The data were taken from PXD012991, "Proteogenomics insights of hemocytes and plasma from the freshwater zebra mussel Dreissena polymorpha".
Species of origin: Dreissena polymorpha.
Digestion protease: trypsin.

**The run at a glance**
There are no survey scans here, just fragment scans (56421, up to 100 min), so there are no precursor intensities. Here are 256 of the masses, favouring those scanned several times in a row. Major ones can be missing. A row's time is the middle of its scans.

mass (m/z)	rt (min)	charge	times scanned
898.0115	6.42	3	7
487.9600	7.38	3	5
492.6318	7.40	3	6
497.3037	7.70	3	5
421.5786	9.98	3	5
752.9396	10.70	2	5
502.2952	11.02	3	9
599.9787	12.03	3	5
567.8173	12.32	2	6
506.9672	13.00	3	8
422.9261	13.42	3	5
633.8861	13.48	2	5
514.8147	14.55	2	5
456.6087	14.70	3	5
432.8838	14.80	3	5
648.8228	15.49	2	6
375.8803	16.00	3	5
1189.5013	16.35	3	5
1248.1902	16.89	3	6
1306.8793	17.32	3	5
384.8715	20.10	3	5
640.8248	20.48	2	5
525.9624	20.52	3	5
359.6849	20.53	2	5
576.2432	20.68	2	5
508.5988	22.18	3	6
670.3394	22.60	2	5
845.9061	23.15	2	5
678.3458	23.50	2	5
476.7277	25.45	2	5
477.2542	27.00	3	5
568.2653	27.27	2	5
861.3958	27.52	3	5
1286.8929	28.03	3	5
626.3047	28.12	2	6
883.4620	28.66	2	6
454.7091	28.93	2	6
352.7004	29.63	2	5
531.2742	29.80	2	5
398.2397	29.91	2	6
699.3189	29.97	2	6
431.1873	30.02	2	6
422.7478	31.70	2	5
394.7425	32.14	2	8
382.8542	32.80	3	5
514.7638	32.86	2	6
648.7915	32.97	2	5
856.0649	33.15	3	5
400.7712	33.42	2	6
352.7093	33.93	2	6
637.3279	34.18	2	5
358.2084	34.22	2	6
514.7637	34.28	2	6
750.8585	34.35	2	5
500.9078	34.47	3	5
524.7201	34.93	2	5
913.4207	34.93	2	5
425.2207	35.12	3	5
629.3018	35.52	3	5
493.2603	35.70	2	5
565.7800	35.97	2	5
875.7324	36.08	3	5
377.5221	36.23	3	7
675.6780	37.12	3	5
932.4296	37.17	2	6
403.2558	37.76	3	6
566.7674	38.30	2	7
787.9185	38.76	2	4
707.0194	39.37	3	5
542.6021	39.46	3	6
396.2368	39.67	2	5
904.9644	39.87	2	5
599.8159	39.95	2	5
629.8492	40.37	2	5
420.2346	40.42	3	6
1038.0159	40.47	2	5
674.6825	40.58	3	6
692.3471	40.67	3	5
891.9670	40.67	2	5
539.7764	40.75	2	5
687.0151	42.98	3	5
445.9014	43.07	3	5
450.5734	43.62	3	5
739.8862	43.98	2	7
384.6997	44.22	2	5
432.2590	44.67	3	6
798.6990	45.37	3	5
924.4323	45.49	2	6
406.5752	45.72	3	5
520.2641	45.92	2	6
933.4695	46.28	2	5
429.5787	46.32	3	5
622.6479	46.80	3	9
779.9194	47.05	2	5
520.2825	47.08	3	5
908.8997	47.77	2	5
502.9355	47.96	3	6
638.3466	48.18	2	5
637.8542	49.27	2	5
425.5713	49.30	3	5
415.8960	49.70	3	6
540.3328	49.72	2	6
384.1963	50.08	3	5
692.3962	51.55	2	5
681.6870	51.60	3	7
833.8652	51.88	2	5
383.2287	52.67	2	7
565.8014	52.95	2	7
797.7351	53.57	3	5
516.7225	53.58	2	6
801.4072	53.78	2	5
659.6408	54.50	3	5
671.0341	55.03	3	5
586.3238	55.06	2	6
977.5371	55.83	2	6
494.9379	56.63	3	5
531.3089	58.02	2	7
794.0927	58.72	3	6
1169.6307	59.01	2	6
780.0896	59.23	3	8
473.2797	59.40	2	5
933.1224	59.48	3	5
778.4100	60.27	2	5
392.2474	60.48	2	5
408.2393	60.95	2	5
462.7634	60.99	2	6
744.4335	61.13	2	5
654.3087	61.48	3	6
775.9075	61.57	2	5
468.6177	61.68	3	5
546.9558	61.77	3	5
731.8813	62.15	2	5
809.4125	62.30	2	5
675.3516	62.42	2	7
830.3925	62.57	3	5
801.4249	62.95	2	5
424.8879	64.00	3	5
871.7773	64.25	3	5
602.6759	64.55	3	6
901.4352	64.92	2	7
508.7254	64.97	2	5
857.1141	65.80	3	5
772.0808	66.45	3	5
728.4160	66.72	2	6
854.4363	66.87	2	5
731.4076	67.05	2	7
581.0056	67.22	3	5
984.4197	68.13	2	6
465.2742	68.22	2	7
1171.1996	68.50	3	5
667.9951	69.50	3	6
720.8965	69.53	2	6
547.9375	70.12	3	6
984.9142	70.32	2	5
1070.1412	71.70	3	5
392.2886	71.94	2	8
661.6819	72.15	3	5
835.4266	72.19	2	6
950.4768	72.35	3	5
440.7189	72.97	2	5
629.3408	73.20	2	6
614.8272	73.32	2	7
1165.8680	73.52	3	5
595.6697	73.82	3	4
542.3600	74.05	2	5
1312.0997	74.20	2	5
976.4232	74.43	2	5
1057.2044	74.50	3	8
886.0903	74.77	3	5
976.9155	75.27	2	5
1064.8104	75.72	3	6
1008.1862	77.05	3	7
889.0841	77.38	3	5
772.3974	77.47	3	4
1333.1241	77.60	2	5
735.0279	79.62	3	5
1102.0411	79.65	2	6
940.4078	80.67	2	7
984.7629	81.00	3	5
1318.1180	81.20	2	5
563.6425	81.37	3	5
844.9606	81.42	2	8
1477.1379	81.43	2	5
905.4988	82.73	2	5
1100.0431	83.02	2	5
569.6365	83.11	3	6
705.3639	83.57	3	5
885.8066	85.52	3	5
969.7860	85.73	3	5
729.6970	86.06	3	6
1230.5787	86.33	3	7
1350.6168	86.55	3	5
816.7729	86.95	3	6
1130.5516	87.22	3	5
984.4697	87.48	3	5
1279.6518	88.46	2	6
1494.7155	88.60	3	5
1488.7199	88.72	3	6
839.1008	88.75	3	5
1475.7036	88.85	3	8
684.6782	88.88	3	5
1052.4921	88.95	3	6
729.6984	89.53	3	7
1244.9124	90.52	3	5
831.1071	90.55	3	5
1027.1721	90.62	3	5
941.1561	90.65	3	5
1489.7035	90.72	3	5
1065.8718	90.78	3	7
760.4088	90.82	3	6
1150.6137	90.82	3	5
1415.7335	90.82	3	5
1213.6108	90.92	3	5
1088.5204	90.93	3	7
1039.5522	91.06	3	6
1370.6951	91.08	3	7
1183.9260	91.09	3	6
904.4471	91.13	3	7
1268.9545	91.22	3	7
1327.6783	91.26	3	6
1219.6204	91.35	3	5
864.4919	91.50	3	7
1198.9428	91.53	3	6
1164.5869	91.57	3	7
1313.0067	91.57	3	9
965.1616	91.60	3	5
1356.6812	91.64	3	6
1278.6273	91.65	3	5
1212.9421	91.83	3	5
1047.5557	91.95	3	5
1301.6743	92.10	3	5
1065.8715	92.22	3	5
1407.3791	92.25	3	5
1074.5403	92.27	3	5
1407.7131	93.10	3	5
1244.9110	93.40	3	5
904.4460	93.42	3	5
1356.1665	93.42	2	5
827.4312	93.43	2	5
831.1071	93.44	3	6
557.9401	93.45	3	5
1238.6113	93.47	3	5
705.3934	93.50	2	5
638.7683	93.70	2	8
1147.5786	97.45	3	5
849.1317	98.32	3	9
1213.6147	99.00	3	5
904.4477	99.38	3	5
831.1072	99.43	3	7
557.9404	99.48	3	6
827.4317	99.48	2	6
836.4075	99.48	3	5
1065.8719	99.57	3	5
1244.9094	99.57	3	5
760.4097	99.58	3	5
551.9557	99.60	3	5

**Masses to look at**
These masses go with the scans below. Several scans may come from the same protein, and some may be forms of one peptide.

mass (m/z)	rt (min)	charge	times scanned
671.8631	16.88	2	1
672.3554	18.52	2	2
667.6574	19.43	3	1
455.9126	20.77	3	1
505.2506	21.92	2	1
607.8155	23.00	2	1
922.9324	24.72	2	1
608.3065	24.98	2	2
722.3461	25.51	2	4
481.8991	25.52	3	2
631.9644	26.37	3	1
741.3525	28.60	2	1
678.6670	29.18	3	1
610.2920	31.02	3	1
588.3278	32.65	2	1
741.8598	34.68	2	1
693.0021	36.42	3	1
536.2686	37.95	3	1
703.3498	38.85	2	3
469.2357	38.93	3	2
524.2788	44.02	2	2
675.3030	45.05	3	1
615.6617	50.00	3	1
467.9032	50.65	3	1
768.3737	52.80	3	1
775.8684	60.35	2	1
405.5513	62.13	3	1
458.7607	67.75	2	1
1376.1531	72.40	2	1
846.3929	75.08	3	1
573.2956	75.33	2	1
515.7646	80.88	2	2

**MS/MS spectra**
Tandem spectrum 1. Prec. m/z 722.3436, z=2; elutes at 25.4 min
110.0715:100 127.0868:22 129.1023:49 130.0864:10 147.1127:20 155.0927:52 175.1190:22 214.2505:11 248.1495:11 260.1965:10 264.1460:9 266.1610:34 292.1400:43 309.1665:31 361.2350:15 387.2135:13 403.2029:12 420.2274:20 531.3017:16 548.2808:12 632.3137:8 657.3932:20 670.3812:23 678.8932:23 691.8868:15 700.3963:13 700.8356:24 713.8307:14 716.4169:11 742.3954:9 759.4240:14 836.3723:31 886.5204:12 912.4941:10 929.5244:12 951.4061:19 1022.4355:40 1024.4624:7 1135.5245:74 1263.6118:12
Proposed sequence: no reliable match

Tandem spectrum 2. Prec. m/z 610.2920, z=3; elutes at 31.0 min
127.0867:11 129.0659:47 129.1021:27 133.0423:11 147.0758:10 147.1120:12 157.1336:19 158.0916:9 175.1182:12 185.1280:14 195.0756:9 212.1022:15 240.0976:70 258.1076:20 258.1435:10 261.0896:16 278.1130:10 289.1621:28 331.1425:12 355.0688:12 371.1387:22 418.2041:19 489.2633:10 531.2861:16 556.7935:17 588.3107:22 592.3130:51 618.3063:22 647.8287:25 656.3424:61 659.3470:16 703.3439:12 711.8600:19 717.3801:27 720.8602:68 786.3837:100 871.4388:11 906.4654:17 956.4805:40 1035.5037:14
Proposed sequence: EQMEQARPAEQLEGGR
Assignment confidence: 0.99
Alternative assignments: none found
From: Uncharacterized protein (DPMN_075698, A0A9D3YKZ8)
Matched peaks: 175.1182 is y1 +R | 289.1621 is y3 +GG | 418.2041 is y4 +E | 531.2861 is y5 +L | 659.3470 is y6 +Q | 956.4805 is y9 +PAE | 556.7935 is y10²⁺ +R | 592.3130 is y11²⁺ +A | 656.3424 is y12²⁺ +Q | 720.8602 is y13²⁺ +E | 786.3837 is y14²⁺ +M | 258.1076 is b2 +EQ | 158.0916 is y1-NH3 | 647.8287 is y12-NH3²⁺ | 711.8600 is y13-H2O²⁺ | 240.0976 is b2-H2O | 371.1387 is b3-H2O | 261.0896 is ME internal

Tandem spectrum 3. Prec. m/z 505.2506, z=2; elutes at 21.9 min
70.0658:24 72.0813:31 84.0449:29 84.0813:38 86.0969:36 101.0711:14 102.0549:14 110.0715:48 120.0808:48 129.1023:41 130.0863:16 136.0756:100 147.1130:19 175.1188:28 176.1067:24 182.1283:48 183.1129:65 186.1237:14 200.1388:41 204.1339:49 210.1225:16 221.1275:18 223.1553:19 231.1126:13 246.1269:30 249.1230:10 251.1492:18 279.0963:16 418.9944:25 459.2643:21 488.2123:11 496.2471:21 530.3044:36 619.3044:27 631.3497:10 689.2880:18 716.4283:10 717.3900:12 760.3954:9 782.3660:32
Proposed sequence: QVYDSNVGK
Assignment confidence: 0.99
Alternative assignments: none found
From: Uncharacterized protein (DPMN_075698, A0A9D3YKZ8)
Matched peaks: 147.1130 is y1 +K | 204.1339 is y2 +G | 619.3044 is y6 | 782.3660 is y7 +Y | 129.1023 is y1-H2O | 130.0863 is y1-NH3 | 186.1237 is y2-H2O | 210.1225 is b2-H2O | 488.2123 is b4-H2O | 689.2880 is b6-H2O | 101.0711 is a1 | 200.1388 is a2 | 496.2471 is precursor-H2O²⁺ | 72.0813 is immonium V | 84.0449 is immonium Q-NH3 | 84.0813 is immonium K-NH3 | 136.0756 is immonium Y

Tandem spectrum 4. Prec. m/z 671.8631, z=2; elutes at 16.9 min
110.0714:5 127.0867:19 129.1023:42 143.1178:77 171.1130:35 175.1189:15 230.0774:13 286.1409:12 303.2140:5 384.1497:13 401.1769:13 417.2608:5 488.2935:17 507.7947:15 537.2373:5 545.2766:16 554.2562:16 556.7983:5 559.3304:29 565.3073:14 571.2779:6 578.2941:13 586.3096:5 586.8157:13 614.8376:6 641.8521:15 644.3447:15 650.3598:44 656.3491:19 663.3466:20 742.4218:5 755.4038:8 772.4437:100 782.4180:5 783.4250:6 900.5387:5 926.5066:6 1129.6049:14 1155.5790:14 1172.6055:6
Proposed sequence: AVDNK(carb)VNAANRK
Assignment confidence: 0.50
Alternative assignments: (carb)-AVDNKVNAANRK [0.30]; other [0.20]
The doubt is over which residue is modified.
From: a variant or close relative of Protein sleepless (DPMN_165756, A0A9D4EVI0), if the peptide is right
Matched peaks for the first candidate: 303.2140 is y2 +RK | 417.2608 is y3 +N | 488.2935 is y4 +A | 559.3304 is y5 +A | 772.4437 is y7 +VN | 1172.6055 is y10 +DNK(carb) | 586.8157 is y10²⁺ | 171.1130 is b2 +AV | 286.1409 is b3 +D | 571.2779 is b5 +NK(carb) | 129.1023 is y1-H2O | 656.3491 is y6-NH3 | 755.4038 is y7-NH3 | 926.5066 is y8-NH3 | 1155.5790 is y10-NH3 | 578.2941 is y10-NH3²⁺ | 554.2562 is b5-NH3 | 143.1178 is a2 | 663.3466 is precursor-NH3²⁺ | 230.0774 is DN internal | 401.1769 is DNK(carb) internal

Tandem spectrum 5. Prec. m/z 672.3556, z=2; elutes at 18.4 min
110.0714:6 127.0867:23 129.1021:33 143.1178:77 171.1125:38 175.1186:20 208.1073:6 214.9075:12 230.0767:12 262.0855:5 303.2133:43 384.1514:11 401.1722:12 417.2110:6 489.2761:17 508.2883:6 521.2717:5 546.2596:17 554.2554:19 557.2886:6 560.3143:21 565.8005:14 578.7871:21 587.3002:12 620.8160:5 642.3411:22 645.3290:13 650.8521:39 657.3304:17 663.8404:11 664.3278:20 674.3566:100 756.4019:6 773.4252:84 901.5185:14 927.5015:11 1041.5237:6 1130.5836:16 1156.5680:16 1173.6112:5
Proposed sequence: no confident match

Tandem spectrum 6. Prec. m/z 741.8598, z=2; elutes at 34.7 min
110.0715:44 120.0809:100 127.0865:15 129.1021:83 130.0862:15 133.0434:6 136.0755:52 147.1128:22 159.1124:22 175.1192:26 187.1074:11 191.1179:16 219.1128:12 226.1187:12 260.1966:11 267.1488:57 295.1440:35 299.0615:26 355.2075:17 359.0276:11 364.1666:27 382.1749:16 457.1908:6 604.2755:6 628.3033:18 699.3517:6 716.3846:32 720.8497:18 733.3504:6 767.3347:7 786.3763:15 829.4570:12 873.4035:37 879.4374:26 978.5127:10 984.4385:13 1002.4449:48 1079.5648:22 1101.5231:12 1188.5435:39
Proposed sequence: C(cam)DKTVYPTEELK
Assignment confidence: 0.99
Alternative assignments: none found
From: Uncharacterized protein (DPMN_075698, A0A9D3YKZ8)
Matched peaks: 147.1128 is y1 +K | 260.1966 is y2 +L | 716.3846 is y6 | 879.4374 is y7 +Y | 978.5127 is y8 +V | 1079.5648 is y9 +T | 604.2755 is b5 | 767.3347 is b6 +Y | 129.1021 is y1-H2O | 130.0862 is y1-NH3 | 699.3517 is y6-NH3 | 133.0434 is a1 | 733.3504 is precursor-NH3²⁺ | 457.1908 is PTEE internal | 136.0755 is immonium Y

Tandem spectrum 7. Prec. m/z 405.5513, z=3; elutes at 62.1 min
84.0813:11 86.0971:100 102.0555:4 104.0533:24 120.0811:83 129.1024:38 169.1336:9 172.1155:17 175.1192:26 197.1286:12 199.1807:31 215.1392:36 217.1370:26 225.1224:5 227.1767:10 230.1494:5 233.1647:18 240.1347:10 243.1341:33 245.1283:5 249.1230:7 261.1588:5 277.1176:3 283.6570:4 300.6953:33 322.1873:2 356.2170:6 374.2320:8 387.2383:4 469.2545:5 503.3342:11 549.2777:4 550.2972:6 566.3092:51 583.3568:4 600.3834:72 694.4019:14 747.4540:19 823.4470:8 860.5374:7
Proposed sequence: MLFEKPFFR
Assignment confidence: 0.99
Alternative assignments: none found
From: Glycerol-3-phosphate dehydrogenase [NAD(+)] (DPMN_078870, A0A9D3YR99)
Matched peaks: 175.1192 is y1 +R | 322.1873 is y2 +F | 469.2545 is y3 +F | 566.3092 is y4 +P | 283.6570 is y4²⁺ | 694.4019 is y5 +K | 823.4470 is y6 +E | 245.1283 is b2 +ML | 549.2777 is y4-NH3 | 217.1370 is a2 | 233.1647 is LF-CO internal | 249.1230 is FE-CO internal | 261.1588 is LF internal | 277.1176 is FE internal | 84.0813 is immonium K-NH3 | 86.0971 is immonium L/I | 102.0555 is immonium E | 104.0533 is immonium M | 120.0811 is immonium F
Probably co-isolated: LLELFPVTKR/3 at m/z 405.92, with 227.1767 is b2 | 356.2170 is b3 | 600.3834 is y5 | 747.4540 is y6 | 860.5374 is y7

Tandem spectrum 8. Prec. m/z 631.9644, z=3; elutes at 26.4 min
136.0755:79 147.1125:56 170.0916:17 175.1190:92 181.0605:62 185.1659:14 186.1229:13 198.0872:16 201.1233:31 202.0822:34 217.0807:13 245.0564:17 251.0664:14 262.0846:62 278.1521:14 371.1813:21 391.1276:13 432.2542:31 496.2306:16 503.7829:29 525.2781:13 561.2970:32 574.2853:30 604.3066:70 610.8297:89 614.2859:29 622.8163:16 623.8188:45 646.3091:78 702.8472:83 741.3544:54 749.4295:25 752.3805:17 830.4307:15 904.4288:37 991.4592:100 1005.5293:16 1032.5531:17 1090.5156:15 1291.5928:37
Proposed sequence: NM(ox)EVISNVSYHGDKER
Assignment confidence: 0.99
Alternative assignments: none found
From: Uncharacterized protein (DPMN_075698, A0A9D3YKZ8)
Matched peaks: 175.1190 is y1 +R | 432.2542 is y3 +KE | 604.3066 is y5 +GD | 741.3544 is y6 +H | 371.1813 is y6²⁺ | 904.4288 is y7 +Y | 991.4592 is y8 +S | 496.2306 is y8²⁺ | 1090.5156 is y9 +V | 1291.5928 is y11 +SN | 646.3091 is y11²⁺ | 702.8472 is y12²⁺ +I | 752.3805 is y13²⁺ +V | 262.0846 is b2 +NM(ox) | 391.1276 is b3 +E | 198.0872 is b2-CH4SO | 245.0564 is b2-NH3 | 201.1233 is IS internal | 202.0822 is SN internal | 136.0755 is immonium Y

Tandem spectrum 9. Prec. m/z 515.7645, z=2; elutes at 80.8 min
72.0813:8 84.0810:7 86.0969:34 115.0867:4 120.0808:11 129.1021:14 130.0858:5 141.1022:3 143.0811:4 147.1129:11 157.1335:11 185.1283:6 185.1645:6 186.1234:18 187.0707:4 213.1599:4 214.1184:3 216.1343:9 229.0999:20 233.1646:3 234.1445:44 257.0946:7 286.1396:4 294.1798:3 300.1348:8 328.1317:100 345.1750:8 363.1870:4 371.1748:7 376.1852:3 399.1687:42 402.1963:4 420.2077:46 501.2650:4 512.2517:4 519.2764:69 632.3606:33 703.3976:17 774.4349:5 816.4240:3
Proposed sequence: C(pyrocam)LAAIVGESK
Assignment confidence: 0.75
Alternative assignments: other [0.25]
From: Protein sleepless (DPMN_165756, A0A9D4EVI0), if the peptide is right
Matched peaks: 147.1129 is y1 +K | 234.1445 is y2 +S | 363.1870 is y3 +E | 420.2077 is y4 +G | 519.2764 is y5 +V | 632.3606 is y6 +I | 703.3976 is y7 +A | 774.4349 is y8 +A | 257.0946 is b2 +C(pyrocam)L | 328.1317 is b3 +A | 399.1687 is b4 +A | 512.2517 is b5 +I | 129.1021 is y1-H2O | 130.0858 is y1-NH3 | 216.1343 is y2-H2O | 345.1750 is y3-H2O | 402.1963 is y4-H2O | 501.2650 is y5-H2O | 229.0999 is a2 | 300.1348 is a3 | 371.1748 is a4 | 115.0867 is AA-CO internal | 143.0811 is AA internal | 157.1335 is LA-CO internal | 185.1283 is LA internal | 185.1645 is IV-CO internal | 187.0707 is GE internal | 213.1599 is IV internal | 286.1396 is VGE internal | 72.0813 is immonium V | 84.0810 is immonium K-NH3 | 86.0969 is immonium L/I

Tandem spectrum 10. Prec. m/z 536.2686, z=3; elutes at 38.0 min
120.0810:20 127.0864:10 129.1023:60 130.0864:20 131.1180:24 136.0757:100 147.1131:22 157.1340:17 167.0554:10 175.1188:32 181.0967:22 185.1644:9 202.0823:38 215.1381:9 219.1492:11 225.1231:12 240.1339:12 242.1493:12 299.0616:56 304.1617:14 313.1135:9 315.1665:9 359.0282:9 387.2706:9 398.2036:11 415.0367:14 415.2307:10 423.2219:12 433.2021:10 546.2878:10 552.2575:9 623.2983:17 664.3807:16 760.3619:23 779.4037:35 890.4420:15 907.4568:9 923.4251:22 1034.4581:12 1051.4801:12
Proposed sequence: IQSNIQYHAEFEK
Assignment confidence: 0.99
Alternative assignments: none found
From: Uncharacterized protein (DPMN_075698, A0A9D3YKZ8)
Matched peaks: 147.1131 is y1 +K | 423.2219 is y3 +FE | 552.2575 is y4 +E | 623.2983 is y5 +A | 760.3619 is y6 +H | 923.4251 is y7 +Y | 1051.4801 is y8 +Q | 242.1493 is b2 +IQ | 129.1023 is y1-H2O | 130.0864 is y1-NH3 | 1034.4581 is y8-NH3 | 225.1231 is b2-NH3 | 315.1665 is SNI internal | 120.0810 is immonium F | 136.0757 is immonium Y

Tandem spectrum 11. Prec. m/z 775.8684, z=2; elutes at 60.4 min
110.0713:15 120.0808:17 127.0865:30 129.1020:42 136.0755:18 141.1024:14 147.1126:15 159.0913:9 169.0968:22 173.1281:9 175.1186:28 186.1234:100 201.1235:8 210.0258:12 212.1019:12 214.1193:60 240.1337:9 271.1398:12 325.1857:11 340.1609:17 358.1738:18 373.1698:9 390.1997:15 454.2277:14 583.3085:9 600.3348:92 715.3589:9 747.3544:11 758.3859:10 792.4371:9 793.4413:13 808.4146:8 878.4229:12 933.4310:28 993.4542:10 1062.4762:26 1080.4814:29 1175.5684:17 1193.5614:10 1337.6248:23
Proposed sequence: NVGSISDYDPLNEK
Assignment confidence: 0.99
Alternative assignments: none found
From: Uncharacterized protein (DPMN_075698, A0A9D3YKZ8)
Matched peaks: 147.1126 is y1 +K | 390.1997 is y3 +NE | 600.3348 is y5 +PL | 715.3589 is y6 +D | 878.4229 is y7 +Y | 993.4542 is y8 +D | 1080.4814 is y9 +S | 1193.5614 is y10 +I | 1337.6248 is y12 +GS | 214.1193 is b2 +NV | 271.1398 is b3 +G | 358.1738 is b4 +S | 129.1020 is y1-H2O | 373.1698 is y3-NH3 | 583.3085 is y5-NH3 | 1062.4762 is y9-H2O | 1175.5684 is y10-H2O | 340.1609 is b4-H2O | 454.2277 is b5-NH3 | 186.1234 is a2 | 173.1281 is SI-CO internal | 201.1235 is SI internal | 325.1857 is PLN internal | 136.0755 is immonium Y

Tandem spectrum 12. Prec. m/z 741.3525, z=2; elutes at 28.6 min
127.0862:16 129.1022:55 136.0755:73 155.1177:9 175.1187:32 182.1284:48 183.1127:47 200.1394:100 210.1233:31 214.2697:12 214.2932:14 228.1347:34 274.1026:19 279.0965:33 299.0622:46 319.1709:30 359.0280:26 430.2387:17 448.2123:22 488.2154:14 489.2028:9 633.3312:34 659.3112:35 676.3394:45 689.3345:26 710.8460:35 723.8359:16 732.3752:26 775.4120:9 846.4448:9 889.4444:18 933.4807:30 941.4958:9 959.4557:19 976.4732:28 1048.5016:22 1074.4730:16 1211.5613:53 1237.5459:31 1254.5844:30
Proposed sequence: QVYDSNVGK(carb)EGSR
Assignment confidence: 0.85
Alternative assignments: other [0.15]
From: Uncharacterized protein (DPMN_075698, A0A9D3YKZ8)
Matched peaks: 175.1187 is y1 +R | 319.1709 is y3 +GS | 448.2123 is y4 +E | 676.3394 is y6 +GK(carb) | 775.4120 is y7 +V | 889.4444 is y8 +N | 976.4732 is y9 +S | 1254.5844 is y11 +YD | 228.1347 is b2 +QV | 659.3112 is y6-NH3 | 959.4557 is y9-NH3 | 1074.4730 is y10-NH3 | 1237.5459 is y11-NH3 | 210.1233 is b2-H2O | 488.2154 is b4-H2O | 489.2028 is b4-NH3 | 200.1394 is a2 | 274.1026 is EGS internal | 279.0965 is YD internal | 136.0755 is immonium Y

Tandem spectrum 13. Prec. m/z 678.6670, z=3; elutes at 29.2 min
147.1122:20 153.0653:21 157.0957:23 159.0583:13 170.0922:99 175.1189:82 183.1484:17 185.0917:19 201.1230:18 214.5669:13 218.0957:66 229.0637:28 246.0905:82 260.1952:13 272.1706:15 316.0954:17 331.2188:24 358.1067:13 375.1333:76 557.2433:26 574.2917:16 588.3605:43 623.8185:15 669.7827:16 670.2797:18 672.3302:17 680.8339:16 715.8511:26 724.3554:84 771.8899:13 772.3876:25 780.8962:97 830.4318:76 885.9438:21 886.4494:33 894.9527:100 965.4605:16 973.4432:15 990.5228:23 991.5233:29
Proposed sequence: NMEVISNVSYHGDKERR
Assignment confidence: 0.99
Alternative assignments: none found
From: Uncharacterized protein (DPMN_075698, A0A9D3YKZ8)
Matched peaks: 175.1189 is y1 +R | 331.2188 is y2 +R | 588.3605 is y4 +KE | 623.8185 is y10²⁺ | 680.8339 is y11²⁺ +N | 724.3554 is y12²⁺ +S | 780.8962 is y13²⁺ +I | 830.4318 is y14²⁺ +V | 894.9527 is y15²⁺ +E | 246.0905 is b2 +NM | 375.1333 is b3 +E | 672.3302 is y11-NH3²⁺ | 771.8899 is y13-H2O²⁺ | 772.3876 is y13-NH3²⁺ | 885.9438 is y15-H2O²⁺ | 229.0637 is b2-NH3 | 358.1067 is b3-NH3 | 218.0957 is a2 | 201.1230 is IS internal | 886.4494 is y15-H2O²⁺ isotope

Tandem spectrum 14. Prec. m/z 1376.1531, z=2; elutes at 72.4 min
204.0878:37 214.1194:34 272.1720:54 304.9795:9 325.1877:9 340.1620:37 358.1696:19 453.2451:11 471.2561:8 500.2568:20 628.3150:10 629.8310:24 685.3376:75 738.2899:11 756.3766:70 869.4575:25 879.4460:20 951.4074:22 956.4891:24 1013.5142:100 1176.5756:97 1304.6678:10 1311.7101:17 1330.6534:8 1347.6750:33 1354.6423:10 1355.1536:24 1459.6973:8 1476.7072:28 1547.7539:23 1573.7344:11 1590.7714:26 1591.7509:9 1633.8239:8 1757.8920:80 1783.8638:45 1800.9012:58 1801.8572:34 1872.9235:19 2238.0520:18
Compared with scan 11, this peptide measures about 1200.57 Da heavier. Shared peaks include scan 11's b2 and b4. Shifted by that mass: that scan's y1 to 1347.6750 (y12 here), y3 to 1590.7714 (y14 here), y5 to 1800.9012 (y16 here).
Proposed sequence: NVGSISDYDPLNEK(carb)YGSIAGQNNPR
Assignment confidence: 0.90
Alternative assignments: none found
From: Uncharacterized protein (DPMN_075698, A0A9D3YKZ8)
Matched peaks: 272.1720 is y2 +PR | 500.2568 is y4 +NN | 628.3150 is y5 +Q | 685.3376 is y6 +G | 756.3766 is y7 +A | 869.4575 is y8 +I | 956.4891 is y9 +S | 1013.5142 is y10 +G | 1176.5756 is y11 +Y | 1347.6750 is y12 +K(carb) | 1476.7072 is y13 +E | 1590.7714 is y14 +N | 1800.9012 is y16 +PL | 214.1194 is b2 +NV | 358.1696 is b4 +GS | 471.2561 is b5 +I | 951.4074 is b9 | 1330.6534 is y12-NH3 | 1459.6973 is y13-NH3 | 1573.7344 is y14-NH3 | 1783.8638 is y16-NH3 | 340.1620 is b4-H2O | 453.2451 is b5-H2O | 325.1877 is PLN internal

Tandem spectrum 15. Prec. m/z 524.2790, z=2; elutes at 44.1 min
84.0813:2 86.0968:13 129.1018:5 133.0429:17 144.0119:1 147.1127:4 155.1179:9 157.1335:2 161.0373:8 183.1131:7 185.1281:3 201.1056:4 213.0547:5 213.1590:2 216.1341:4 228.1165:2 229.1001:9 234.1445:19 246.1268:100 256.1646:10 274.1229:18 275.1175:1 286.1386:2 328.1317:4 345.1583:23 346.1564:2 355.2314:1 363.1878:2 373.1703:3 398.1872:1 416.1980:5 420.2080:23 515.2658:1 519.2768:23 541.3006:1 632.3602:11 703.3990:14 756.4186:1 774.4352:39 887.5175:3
Proposed sequence: C(cam)LAAIVGESK
Assignment confidence: 0.99
Alternative assignments: none found
From: Protein sleepless (DPMN_165756, A0A9D4EVI0)
Matched peaks: 147.1127 is y1 +K | 234.1445 is y2 +S | 363.1878 is y3 +E | 420.2080 is y4 +G | 519.2768 is y5 +V | 632.3602 is y6 +I | 703.3990 is y7 +A | 774.4352 is y8 +A | 887.5175 is y9 +L | 274.1229 is b2 +C(cam)L | 345.1583 is b3 +A | 416.1980 is b4 +A | 129.1018 is y1-H2O | 216.1341 is y2-H2O | 346.1564 is y3-NH3 | 756.4186 is y8-H2O | 398.1872 is b4-H2O | 133.0429 is a1 | 246.1268 is a2 | 157.1335 is LA-CO internal | 185.1281 is LA internal | 213.1590 is IV internal | 256.1646 is LAA internal | 286.1386 is VGE internal | 355.2314 is AAIV internal | 373.1703 is VGES internal | 84.0813 is immonium K-NH3 | 86.0968 is immonium L/I

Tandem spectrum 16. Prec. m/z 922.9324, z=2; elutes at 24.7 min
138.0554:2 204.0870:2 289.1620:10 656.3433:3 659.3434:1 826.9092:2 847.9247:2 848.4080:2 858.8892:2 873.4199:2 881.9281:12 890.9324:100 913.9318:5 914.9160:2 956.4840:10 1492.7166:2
Against scan 2, this peptide measures about 16.00 Da heavier. Recurring here: scan 2's y3, y6, y9 and y12²⁺.
Proposed sequence: EQM(ox)EQARPAEQLEGGR
Assignment confidence: 0.90
Alternative assignments: none found
From: Uncharacterized protein (DPMN_075698, A0A9D3YKZ8)
Matched peaks: 289.1620 is y3 +GGR | 659.3434 is y6 +QLE | 956.4840 is y9 +PAE | 656.3433 is y12²⁺ +QAR | 890.9324 is precursor-CH4SO²⁺ | 913.9318 is precursor-H2O²⁺

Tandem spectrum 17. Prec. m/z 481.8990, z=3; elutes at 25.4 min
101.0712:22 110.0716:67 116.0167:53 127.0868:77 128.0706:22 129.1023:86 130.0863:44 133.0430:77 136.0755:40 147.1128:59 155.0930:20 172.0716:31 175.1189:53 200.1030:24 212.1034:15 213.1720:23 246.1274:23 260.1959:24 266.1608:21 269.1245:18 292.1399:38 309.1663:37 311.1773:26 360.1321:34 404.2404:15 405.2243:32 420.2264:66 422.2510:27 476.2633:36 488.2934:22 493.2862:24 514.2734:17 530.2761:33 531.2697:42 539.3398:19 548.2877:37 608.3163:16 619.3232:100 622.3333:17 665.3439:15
Proposed sequence: HK(carb)LADGC(cam)AQC(cam)LK
Assignment confidence: 0.85
Alternative assignments: other [0.15]
From: Protein sleepless (DPMN_165756, A0A9D4EVI0)
Matched peaks: 147.1128 is y1 +K | 260.1959 is y2 +L | 420.2264 is y3 +C(cam) | 548.2877 is y4 +Q | 619.3232 is y5 +A | 309.1663 is b2 +HK(carb) | 422.2510 is b3 +L | 493.2862 is b4 +A | 608.3163 is b5 +D | 665.3439 is b6 +G | 129.1023 is y1-H2O | 130.0863 is y1-NH3 | 530.2761 is y4-H2O | 292.1399 is b2-NH3 | 404.2404 is b3-H2O | 405.2243 is b3-NH3 | 476.2633 is b4-NH3 | 200.1030 is AQ internal | 360.1321 is C(cam)AQ internal | 101.0712 is immonium Q | 110.0716 is immonium H | 133.0430 is immonium C(cam)

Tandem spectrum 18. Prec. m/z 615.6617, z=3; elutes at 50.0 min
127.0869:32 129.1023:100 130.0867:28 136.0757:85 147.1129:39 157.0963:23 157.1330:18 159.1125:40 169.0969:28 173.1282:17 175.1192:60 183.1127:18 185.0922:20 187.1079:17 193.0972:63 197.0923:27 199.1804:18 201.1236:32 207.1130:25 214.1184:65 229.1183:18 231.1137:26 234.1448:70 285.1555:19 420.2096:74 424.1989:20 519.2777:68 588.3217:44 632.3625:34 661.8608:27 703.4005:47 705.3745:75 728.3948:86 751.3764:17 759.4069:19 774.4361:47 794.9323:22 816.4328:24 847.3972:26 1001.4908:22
Compared with scan 15, this peptide measures about 797.42 Da heavier. Shared peaks include that scan's y1, y2, y4, y5, y6, y7 and y8.
Proposed sequence: VNAADRK(carb)C(cam)LAAIVGESK
Assignment confidence: 0.90
Alternative assignments: none found
From: Protein sleepless (DPMN_165756, A0A9D4EVI0)
Matched peaks: 147.1129 is y1 +K | 234.1448 is y2 +S | 420.2096 is y4 +GE | 519.2777 is y5 +V | 632.3625 is y6 +I | 703.4005 is y7 +A | 774.4361 is y8 +A | 816.4328 is y15²⁺ | 214.1184 is b2 +VN | 285.1555 is b3 +A | 129.1023 is y1-H2O | 130.0867 is y1-NH3 | 197.0923 is b2-NH3

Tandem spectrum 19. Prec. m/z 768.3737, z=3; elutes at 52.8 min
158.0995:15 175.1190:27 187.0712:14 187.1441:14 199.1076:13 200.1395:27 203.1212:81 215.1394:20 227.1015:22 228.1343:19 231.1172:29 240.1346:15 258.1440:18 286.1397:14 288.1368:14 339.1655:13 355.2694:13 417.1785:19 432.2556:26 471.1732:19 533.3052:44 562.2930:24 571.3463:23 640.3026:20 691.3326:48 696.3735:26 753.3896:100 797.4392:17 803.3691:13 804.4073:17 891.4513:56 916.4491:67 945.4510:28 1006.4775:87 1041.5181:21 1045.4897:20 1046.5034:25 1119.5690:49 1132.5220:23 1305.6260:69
Proposed sequence: KLIDTPEEDQSEYGYTGSRI via the M+2 peak
Assignment confidence: 0.99
Alternative assignments: none found
From: Uncharacterized protein (DPMN_077780, A0A9D4BNL8)
Matched peaks: 432.2556 is y4 | 533.3052 is y5 +T | 696.3735 is y6 +Y | 753.3896 is y7 +G | 916.4491 is y8 +Y | 1045.4897 is y9 +E | 1132.5220 is y10 +S | 355.2694 is b3 +KLI | 571.3463 is b5 +DT | 797.4392 is b7 +PE | 1041.5181 is b9 +ED | 803.3691 is b14²⁺ | 471.1732 is PEED internal

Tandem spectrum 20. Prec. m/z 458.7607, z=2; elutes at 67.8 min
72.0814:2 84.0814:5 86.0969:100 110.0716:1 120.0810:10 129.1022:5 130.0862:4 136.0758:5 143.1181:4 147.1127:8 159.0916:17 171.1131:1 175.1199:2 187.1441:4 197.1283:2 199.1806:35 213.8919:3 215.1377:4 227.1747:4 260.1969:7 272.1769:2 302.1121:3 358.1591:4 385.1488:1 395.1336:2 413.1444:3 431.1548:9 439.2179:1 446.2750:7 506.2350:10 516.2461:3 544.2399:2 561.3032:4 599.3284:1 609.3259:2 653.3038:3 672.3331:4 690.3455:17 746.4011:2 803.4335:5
Proposed sequence: LIEDWLK
Assignment confidence: 0.99
Alternative assignments: none found
From: Glycerol-3-phosphate dehydrogenase [NAD(+)] (DPMN_078870, A0A9D3YR99)
Matched peaks: 147.1127 is y1 +K | 260.1969 is y2 +L | 446.2750 is y3 +W | 561.3032 is y4 +D | 690.3455 is y5 +E | 803.4335 is y6 +I | 227.1747 is b2 +LI | 129.1022 is y1-H2O | 130.0862 is y1-NH3 | 672.3331 is y5-H2O | 199.1806 is a2 | 302.1121 is DW internal | 358.1591 is IED internal | 413.1444 is EDW-H2O internal | 431.1548 is EDW internal | 544.2399 is IEDW internal | 84.0814 is immonium K-NH3 | 86.0969 is immonium L/I | 159.0916 is immonium W

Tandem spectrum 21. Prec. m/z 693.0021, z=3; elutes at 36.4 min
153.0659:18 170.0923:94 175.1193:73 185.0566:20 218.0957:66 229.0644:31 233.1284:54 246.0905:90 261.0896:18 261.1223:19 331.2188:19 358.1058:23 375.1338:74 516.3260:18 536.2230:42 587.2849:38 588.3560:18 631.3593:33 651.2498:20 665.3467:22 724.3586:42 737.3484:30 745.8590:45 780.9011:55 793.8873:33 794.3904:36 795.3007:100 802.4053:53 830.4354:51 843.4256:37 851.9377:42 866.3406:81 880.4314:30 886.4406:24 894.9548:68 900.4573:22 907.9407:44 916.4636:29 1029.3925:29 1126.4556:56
Proposed sequence: NMEVISNVSYHGDK(carb)ERR
Assignment confidence: 0.30
Alternative assignments: other [0.70]
From: Uncharacterized protein (DPMN_075698, A0A9D3YKZ8), if the peptide is right
Matched peaks: 175.1193 is y1 +R | 331.2188 is y2 +R | 631.3593 is y4 +K(carb)E | 745.8590 is y12²⁺ | 802.4053 is y13²⁺ +I | 851.9377 is y14²⁺ +V | 916.4636 is y15²⁺ +E | 246.0905 is b2 +NM | 375.1338 is b3 +E | 587.2849 is b5 +VI | 737.3484 is y12-NH3²⁺ | 793.8873 is y13-NH3²⁺ | 843.4256 is y14-NH3²⁺ | 907.9407 is y15-NH3²⁺ | 229.0644 is b2-NH3 | 358.1058 is b3-NH3 | 218.0957 is a2 | 261.0896 is ME internal | 794.3904 is y13-NH3²⁺ isotope

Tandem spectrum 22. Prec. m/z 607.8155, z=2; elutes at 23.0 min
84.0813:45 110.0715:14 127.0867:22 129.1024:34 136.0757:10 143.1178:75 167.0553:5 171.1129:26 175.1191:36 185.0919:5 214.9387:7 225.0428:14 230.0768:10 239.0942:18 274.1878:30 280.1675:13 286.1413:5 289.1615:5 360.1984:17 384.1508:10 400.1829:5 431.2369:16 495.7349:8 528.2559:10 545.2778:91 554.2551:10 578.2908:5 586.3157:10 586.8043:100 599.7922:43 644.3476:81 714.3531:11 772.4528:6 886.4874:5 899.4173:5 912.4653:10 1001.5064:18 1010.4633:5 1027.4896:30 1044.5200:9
Proposed sequence: AVDNK(carb)VNAANR
Assignment confidence: 0.90
Alternative assignments: none found
From: a variant or close relative of Protein sleepless (DPMN_165756, A0A9D4EVI0)
Matched peaks: 175.1191 is y1 +R | 289.1615 is y2 +N | 360.1984 is y3 +A | 431.2369 is y4 +A | 545.2778 is y5 +N | 644.3476 is y6 +V | 1044.5200 is y9 +DNK(carb) | 171.1129 is b2 +AV | 286.1413 is b3 +D | 400.1829 is b4 +N | 528.2559 is y5-NH3 | 912.4653 is y8-NH3 | 1027.4896 is y9-NH3 | 554.2551 is b5-NH3 | 143.1178 is a2 | 230.0768 is DN internal

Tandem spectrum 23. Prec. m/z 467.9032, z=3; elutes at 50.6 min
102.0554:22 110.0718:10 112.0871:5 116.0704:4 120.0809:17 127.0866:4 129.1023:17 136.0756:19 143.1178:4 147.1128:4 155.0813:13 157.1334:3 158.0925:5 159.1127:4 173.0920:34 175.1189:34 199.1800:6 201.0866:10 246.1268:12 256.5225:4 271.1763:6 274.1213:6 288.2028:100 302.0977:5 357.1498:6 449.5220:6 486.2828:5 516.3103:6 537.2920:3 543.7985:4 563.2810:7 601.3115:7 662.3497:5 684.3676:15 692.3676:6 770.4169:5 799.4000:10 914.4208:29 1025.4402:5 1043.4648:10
Proposed sequence: AEDDAIRDLDIR
Assignment confidence: 0.99
Alternative assignments: none found
From: Uncharacterized protein (DPMN_077780, A0A9D4BNL8)
Matched peaks: 175.1189 is y1 +R | 288.2028 is y2 +I | 516.3103 is y4 +LD | 486.2828 is y8²⁺ | 543.7985 is y9²⁺ +D | 601.3115 is y10²⁺ +D | 201.0866 is b2 +AE | 158.0925 is y1-NH3 | 271.1763 is y2-NH3 | 770.4169 is y6-NH3 | 173.0920 is a2 | 302.0977 is DDA internal | 102.0554 is immonium E | 112.0871 is immonium R-NH3

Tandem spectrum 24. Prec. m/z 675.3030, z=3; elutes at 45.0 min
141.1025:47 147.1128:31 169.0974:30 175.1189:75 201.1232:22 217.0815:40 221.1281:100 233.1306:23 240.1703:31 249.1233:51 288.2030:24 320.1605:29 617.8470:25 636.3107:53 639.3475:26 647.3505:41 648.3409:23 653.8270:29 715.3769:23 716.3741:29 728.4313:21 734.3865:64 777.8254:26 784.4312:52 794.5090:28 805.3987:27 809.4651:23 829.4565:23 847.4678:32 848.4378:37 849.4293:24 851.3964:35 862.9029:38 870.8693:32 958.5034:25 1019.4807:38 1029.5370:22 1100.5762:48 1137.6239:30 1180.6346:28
Proposed sequence: IADM(ox)EPAMEPAGGTPYSNR via the M+1 peak
Assignment confidence: 0.30
Alternative assignments: IADMEPAM(ox)EPAGGTPYSNR via the M+1 peak [0.30]; other [0.40]
The doubt is over which residue is modified.
From: Uncharacterized protein (DPMN_075698, A0A9D3YKZ8), if the peptide is right
Matched peaks for the first candidate: 175.1189 is y1 +R | 636.3107 is y5 | 851.3964 is y8 +GGT | 1019.4807 is y10 +PA

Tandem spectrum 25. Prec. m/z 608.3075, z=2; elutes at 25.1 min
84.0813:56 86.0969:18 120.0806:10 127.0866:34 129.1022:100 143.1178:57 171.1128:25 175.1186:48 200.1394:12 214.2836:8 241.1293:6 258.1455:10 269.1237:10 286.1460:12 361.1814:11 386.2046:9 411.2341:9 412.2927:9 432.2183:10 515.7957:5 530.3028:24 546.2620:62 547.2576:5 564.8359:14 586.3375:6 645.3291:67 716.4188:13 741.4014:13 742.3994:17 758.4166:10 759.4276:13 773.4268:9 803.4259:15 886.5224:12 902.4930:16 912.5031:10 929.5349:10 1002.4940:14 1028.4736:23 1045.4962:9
Proposed sequence: AVDNK(carb)VNAADR
Assignment confidence: 0.70
Alternative assignments: other [0.30]
From: Protein sleepless (DPMN_165756, A0A9D4EVI0), if the peptide is right
Matched peaks: 175.1186 is y1 +R | 361.1814 is y3 +AD | 432.2183 is y4 +A | 546.2620 is y5 +N | 645.3291 is y6 +V | 1045.4962 is y9 +DNK(carb) | 171.1128 is b2 +AV | 286.1460 is b5²⁺ +DNK(carb) | 1028.4736 is y9-NH3 | 143.1178 is a2 | 258.1455 is a3

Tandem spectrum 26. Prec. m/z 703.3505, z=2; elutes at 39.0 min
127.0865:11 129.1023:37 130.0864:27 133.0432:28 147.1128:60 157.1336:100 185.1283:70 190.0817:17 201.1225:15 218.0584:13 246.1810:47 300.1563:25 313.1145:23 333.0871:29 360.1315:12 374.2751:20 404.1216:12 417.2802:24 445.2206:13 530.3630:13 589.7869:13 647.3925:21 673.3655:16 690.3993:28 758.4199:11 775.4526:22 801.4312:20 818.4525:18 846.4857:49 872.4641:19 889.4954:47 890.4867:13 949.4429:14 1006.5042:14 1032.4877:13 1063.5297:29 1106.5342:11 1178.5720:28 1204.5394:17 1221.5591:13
Proposed sequence: LADGC(cam)AQC(cam)LK(carb)VK
Assignment confidence: 0.85
Alternative assignments: other [0.15]
From: Protein sleepless (DPMN_165756, A0A9D4EVI0)
Matched peaks: 147.1128 is y1 +K | 246.1810 is y2 +V | 417.2802 is y3 +K(carb) | 530.3630 is y4 +L | 690.3993 is y5 +C(cam) | 818.4525 is y6 +Q | 889.4954 is y7 +A | 1106.5342 is y9 +GC(cam) | 1221.5591 is y10 +D | 185.1283 is b2 +LA | 300.1563 is b3 +D | 129.1023 is y1-H2O | 130.0864 is y1-NH3 | 673.3655 is y5-NH3 | 801.4312 is y6-NH3 | 872.4641 is y7-NH3 | 1032.4877 is y8-NH3 | 1204.5394 is y10-NH3 | 157.1336 is a2 | 218.0584 is GC(cam) internal | 333.0871 is DGC(cam) internal | 360.1315 is C(cam)AQ internal | 404.1216 is ADGC(cam) internal | 445.2206 is C(cam)LK(carb) internal | 133.0432 is immonium C(cam)

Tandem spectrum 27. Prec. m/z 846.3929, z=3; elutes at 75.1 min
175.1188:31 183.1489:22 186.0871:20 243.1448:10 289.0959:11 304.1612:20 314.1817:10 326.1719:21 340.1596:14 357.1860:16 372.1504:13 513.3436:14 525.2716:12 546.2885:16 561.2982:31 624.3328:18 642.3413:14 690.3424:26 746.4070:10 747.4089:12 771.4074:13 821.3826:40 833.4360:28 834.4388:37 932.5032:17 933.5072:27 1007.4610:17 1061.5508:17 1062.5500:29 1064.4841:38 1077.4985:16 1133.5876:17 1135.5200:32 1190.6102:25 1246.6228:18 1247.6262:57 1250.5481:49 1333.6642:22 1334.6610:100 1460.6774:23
Proposed sequence: EGDKIVFC(cam)QPIDAGWMEGTVER
Assignment confidence: 0.90
Alternative assignments: none found
From: Uncharacterized protein (DPMN_075698, A0A9D3YKZ8)
Matched peaks: 175.1188 is y1 +R | 304.1612 is y2 +E | 561.2982 is y5 +GTV | 690.3424 is y6 +E | 821.3826 is y7 +M | 1007.4610 is y8 +W | 1064.4841 is y9 +G | 1135.5200 is y10 +A | 1250.5481 is y11 +D | 1460.6774 is y13 +PI | 642.3413 is b6 | 1077.4985 is b9 +FC(cam)Q | 525.2716 is b5-H2O | 624.3328 is b6-H2O | 771.4074 is b7-H2O | 326.1719 is PID internal

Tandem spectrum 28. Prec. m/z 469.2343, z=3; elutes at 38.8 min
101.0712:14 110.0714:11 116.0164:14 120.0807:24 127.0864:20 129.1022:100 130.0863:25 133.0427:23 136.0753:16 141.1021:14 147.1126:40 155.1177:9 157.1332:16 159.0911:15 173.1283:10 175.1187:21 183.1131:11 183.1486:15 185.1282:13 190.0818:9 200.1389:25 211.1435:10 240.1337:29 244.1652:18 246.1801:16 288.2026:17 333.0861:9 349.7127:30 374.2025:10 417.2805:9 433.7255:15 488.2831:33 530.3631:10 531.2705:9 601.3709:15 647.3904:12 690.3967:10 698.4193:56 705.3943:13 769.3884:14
Same neutral mass as scan 26, at another charge and at about the same time. Recurring here: that scan's b2, y1, y2, y3, y4 and y5.
Proposed sequence: LADGC(cam)AQC(cam)LK(carb)VK
Assignment confidence: 0.90
Alternative assignments: none found
From: Protein sleepless (DPMN_165756, A0A9D4EVI0)
Matched peaks: 147.1126 is y1 +K | 246.1801 is y2 +V | 417.2805 is y3 +K(carb) | 530.3631 is y4 +L | 690.3967 is y5 +C(cam) | 185.1282 is b2 +LA | 129.1022 is y1-H2O | 130.0863 is y1-NH3 | 157.1332 is a2 | 101.0712 is immonium Q | 133.0427 is immonium C(cam)

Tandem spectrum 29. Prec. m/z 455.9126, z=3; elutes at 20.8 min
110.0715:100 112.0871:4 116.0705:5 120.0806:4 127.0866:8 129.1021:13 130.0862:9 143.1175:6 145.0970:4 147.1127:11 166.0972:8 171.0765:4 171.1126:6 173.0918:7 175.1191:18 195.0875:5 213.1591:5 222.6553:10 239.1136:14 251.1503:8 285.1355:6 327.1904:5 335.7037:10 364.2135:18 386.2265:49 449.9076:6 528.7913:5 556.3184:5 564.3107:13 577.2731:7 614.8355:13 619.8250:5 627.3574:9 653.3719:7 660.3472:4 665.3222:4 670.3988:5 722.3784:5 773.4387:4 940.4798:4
Proposed sequence: HTAVADTPEIRR
Assignment confidence: 0.99
Alternative assignments: none found
From: Uncharacterized protein (DPMN_075698, A0A9D3YKZ8)
Matched peaks: 175.1191 is y1 +R | 222.6553 is y3²⁺ +IR | 670.3988 is y5 +PE | 335.7037 is y5²⁺ | 386.2265 is y6²⁺ +T | 528.7913 is y9²⁺ +VAD | 564.3107 is y10²⁺ +A | 614.8355 is y11²⁺ +T | 239.1136 is b2 +HT | 556.3184 is y4-NH3 | 653.3719 is y5-NH3 | 327.1904 is y5-NH3²⁺ | 940.4798 is y8-NH3 | 577.2731 is b6-H2O | 449.9076 is precursor-H2O³⁺ | 143.1175 is AV-CO internal | 145.0970 is TA-CO internal | 171.1126 is AV internal | 173.0918 is TA internal | 110.0715 is immonium H | 112.0871 is immonium R-NH3

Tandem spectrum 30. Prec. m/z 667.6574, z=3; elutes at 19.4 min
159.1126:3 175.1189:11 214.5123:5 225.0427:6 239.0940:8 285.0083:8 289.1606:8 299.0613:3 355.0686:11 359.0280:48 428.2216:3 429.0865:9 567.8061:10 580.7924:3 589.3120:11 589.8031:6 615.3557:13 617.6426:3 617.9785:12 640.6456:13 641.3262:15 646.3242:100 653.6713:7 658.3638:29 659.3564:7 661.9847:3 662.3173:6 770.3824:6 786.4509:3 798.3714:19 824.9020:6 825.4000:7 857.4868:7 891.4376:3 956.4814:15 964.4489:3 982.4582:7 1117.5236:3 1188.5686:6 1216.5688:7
Against scan 16, this peptide measures about 156.10 Da heavier. Recurring here: scan 16's y3, y6 and y9.
Proposed sequence: REQM(ox)EQARPAEQLEGGR
Assignment confidence: 0.90
Alternative assignments: none found
From: Uncharacterized protein (DPMN_075698, A0A9D3YKZ8)
Matched peaks: 175.1189 is y1 +R | 289.1606 is y3 +GG | 659.3564 is y6 +QLE | 956.4814 is y9 +PAE | 641.3262 is y6-H2O | 770.3824 is y7-H2O | 646.3242 is precursor-CH4SO³⁺ | 661.9847 is precursor-NH3³⁺ | 662.3173 is precursor-NH3³⁺ isotope

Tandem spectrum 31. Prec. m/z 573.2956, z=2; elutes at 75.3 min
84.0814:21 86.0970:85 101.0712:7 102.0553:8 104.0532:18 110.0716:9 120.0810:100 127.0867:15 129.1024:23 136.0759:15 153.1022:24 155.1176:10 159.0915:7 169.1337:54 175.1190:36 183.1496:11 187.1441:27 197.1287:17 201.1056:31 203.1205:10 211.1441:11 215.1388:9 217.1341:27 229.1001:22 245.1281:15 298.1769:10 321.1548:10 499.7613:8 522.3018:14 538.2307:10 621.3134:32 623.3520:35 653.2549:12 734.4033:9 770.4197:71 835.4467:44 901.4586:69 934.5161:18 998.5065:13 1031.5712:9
Proposed sequence: FPMFTAIYR
Assignment confidence: 0.99
Alternative assignments: none found
From: Glycerol-3-phosphate dehydrogenase [NAD(+)] (DPMN_078870, A0A9D3YR99)
Matched peaks: 175.1190 is y1 +R | 522.3018 is y4 +AIY | 623.3520 is y5 +T | 770.4197 is y6 +F | 901.4586 is y7 +M | 998.5065 is y8 +P | 499.7613 is y8²⁺ | 245.1281 is b2 +FP | 321.1548 is y2-NH3 | 217.1341 is a2 | 201.1056 is PM-CO internal | 229.1001 is PM internal | 86.0970 is immonium L/I | 104.0532 is immonium M | 120.0810 is immonium F | 136.0759 is immonium Y

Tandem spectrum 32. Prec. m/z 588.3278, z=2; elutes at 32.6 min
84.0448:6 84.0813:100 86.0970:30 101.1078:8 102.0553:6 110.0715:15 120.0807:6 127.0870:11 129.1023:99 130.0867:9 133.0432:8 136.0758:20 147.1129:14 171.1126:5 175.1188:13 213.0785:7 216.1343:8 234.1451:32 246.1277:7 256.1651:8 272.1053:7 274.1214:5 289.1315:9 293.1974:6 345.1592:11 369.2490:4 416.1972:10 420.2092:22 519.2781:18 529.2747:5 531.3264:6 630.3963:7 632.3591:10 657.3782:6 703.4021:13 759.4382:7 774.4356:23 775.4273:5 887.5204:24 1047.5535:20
Compared with scan 15, the neutral mass is about 128.10 Da heavier. Shared peaks include that scan's y1, y2, y4, y5, y6, y7, y8 and y9.
Proposed sequence: KC(cam)LAAIVGESK
Assignment confidence: 0.99
Alternative assignments: none found
From: Protein sleepless (DPMN_165756, A0A9D4EVI0)
Matched peaks: 147.1129 is y1 +K | 234.1451 is y2 +S | 420.2092 is y4 +GE | 519.2781 is y5 +V | 632.3591 is y6 +I | 703.4021 is y7 +A | 774.4356 is y8 +A | 887.5204 is y9 +L | 1047.5535 is y10 +C(cam) | 289.1315 is b2 +KC(cam) | 657.3782 is b6 | 129.1023 is y1-H2O | 130.0867 is y1-NH3 | 216.1343 is y2-H2O | 272.1053 is b2-NH3 | 101.1078 is a1 | 246.1277 is C(cam)L-CO internal | 256.1651 is LAA internal | 274.1214 is C(cam)L internal | 345.1592 is C(cam)LA internal | 369.2490 is LAAI internal | 416.1972 is C(cam)LAA internal | 84.0448 is immonium E-H2O | 84.0813 is immonium K-NH3 | 86.0970 is immonium L/I | 102.0553 is immonium E | 133.0432 is immonium C(cam)

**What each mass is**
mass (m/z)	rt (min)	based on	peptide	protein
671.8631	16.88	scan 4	AVDNK(carb)VNAANRK (uncertain)	a variant or close relative of Protein sleepless (A0A9D4EVI0), if the peptide is right
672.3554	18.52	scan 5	unlabelled	-
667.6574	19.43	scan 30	REQM(ox)EQARPAEQLEGGR	Uncharacterized protein (A0A9D3YKZ8)
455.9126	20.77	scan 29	HTAVADTPEIRR	Uncharacterized protein (A0A9D3YKZ8)
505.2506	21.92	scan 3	QVYDSNVGK	Uncharacterized protein (A0A9D3YKZ8)
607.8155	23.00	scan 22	AVDNK(carb)VNAANR	a variant or close relative of Protein sleepless (A0A9D4EVI0)
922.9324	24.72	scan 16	EQM(ox)EQARPAEQLEGGR	Uncharacterized protein (A0A9D3YKZ8)
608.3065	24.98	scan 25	AVDNK(carb)VNAADR (uncertain)	Protein sleepless (A0A9D4EVI0), if the peptide is right
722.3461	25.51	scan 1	unlabelled	-
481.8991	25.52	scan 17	HK(carb)LADGC(cam)AQC(cam)LK	Protein sleepless (A0A9D4EVI0)
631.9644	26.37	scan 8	NM(ox)EVISNVSYHGDKER	Uncharacterized protein (A0A9D3YKZ8)
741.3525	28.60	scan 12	QVYDSNVGK(carb)EGSR	Uncharacterized protein (A0A9D3YKZ8)
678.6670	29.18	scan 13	NMEVISNVSYHGDKERR	Uncharacterized protein (A0A9D3YKZ8)
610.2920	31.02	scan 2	EQMEQARPAEQLEGGR	Uncharacterized protein (A0A9D3YKZ8)
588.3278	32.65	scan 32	KC(cam)LAAIVGESK	Protein sleepless (A0A9D4EVI0)
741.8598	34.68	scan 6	C(cam)DKTVYPTEELK	Uncharacterized protein (A0A9D3YKZ8)
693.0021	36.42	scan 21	NMEVISNVSYHGDK(carb)ERR (only a guess)	Uncharacterized protein (A0A9D3YKZ8), if the peptide is right
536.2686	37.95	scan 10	IQSNIQYHAEFEK	Uncharacterized protein (A0A9D3YKZ8)
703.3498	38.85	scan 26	LADGC(cam)AQC(cam)LK(carb)VK	Protein sleepless (A0A9D4EVI0)
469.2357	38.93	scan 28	LADGC(cam)AQC(cam)LK(carb)VK	Protein sleepless (A0A9D4EVI0)
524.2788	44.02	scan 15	C(cam)LAAIVGESK	Protein sleepless (A0A9D4EVI0)
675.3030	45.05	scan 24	IADM(ox)EPAMEPAGGTPYSNR via the M+1 peak (only a guess)	Uncharacterized protein (A0A9D3YKZ8), if the peptide is right
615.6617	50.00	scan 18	VNAADRK(carb)C(cam)LAAIVGESK	Protein sleepless (A0A9D4EVI0)
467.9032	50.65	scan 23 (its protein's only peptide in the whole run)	AEDDAIRDLDIR	Uncharacterized protein (A0A9D4BNL8) (rests on one peptide)
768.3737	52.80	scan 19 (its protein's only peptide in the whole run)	KLIDTPEEDQSEYGYTGSRI via the M+2 peak	Uncharacterized protein (A0A9D4BNL8) (rests on one peptide)
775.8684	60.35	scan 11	NVGSISDYDPLNEK	Uncharacterized protein (A0A9D3YKZ8)
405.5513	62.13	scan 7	MLFEKPFFR	Glycerol-3-phosphate dehydrogenase [NAD(+)] (A0A9D3YR99)
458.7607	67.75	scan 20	LIEDWLK	Glycerol-3-phosphate dehydrogenase [NAD(+)] (A0A9D3YR99)
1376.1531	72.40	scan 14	NVGSISDYDPLNEK(carb)YGSIAGQNNPR	Uncharacterized protein (A0A9D3YKZ8)
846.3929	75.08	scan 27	EGDKIVFC(cam)QPIDAGWMEGTVER	Uncharacterized protein (A0A9D3YKZ8)
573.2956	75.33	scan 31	FPMFTAIYR	Glycerol-3-phosphate dehydrogenase [NAD(+)] (A0A9D3YR99)
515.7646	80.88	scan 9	C(pyrocam)LAAIVGESK (uncertain)	Protein sleepless (A0A9D4EVI0), if the peptide is right

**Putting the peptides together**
- Scans 2, 3, 6, 8, 10, 11, 12, 13, 14, 16, 27, 29 and 30: 12 peptides of Uncharacterized protein (DPMN_075698, A0A9D3YKZ8). These scans cover residues 9-20, 63-74, 81-93, 113-145, 179-191, 208-232 and 290-311 of its 327 residues. Scans 21 and 24 may belong here too.
- Scans 7, 20 and 31: 3 peptides of Glycerol-3-phosphate dehydrogenase [NAD(+)] (DPMN_078870, A0A9D3YR99). These scans cover residues 137-143, 181-189 and 320-328 of its 350 residues.
- Scans 15, 17, 18, 22, 26, 28 and 32: 6 peptides of Protein sleepless (DPMN_165756, A0A9D4EVI0) or of its close relatives. Scans 4, 9 and 25 may belong here too.
- Scans 19 and 23: 2 peptides of Uncharacterized protein (DPMN_077780, A0A9D4BNL8). These scans cover residues 128-139 and 407-426 of its 426 residues.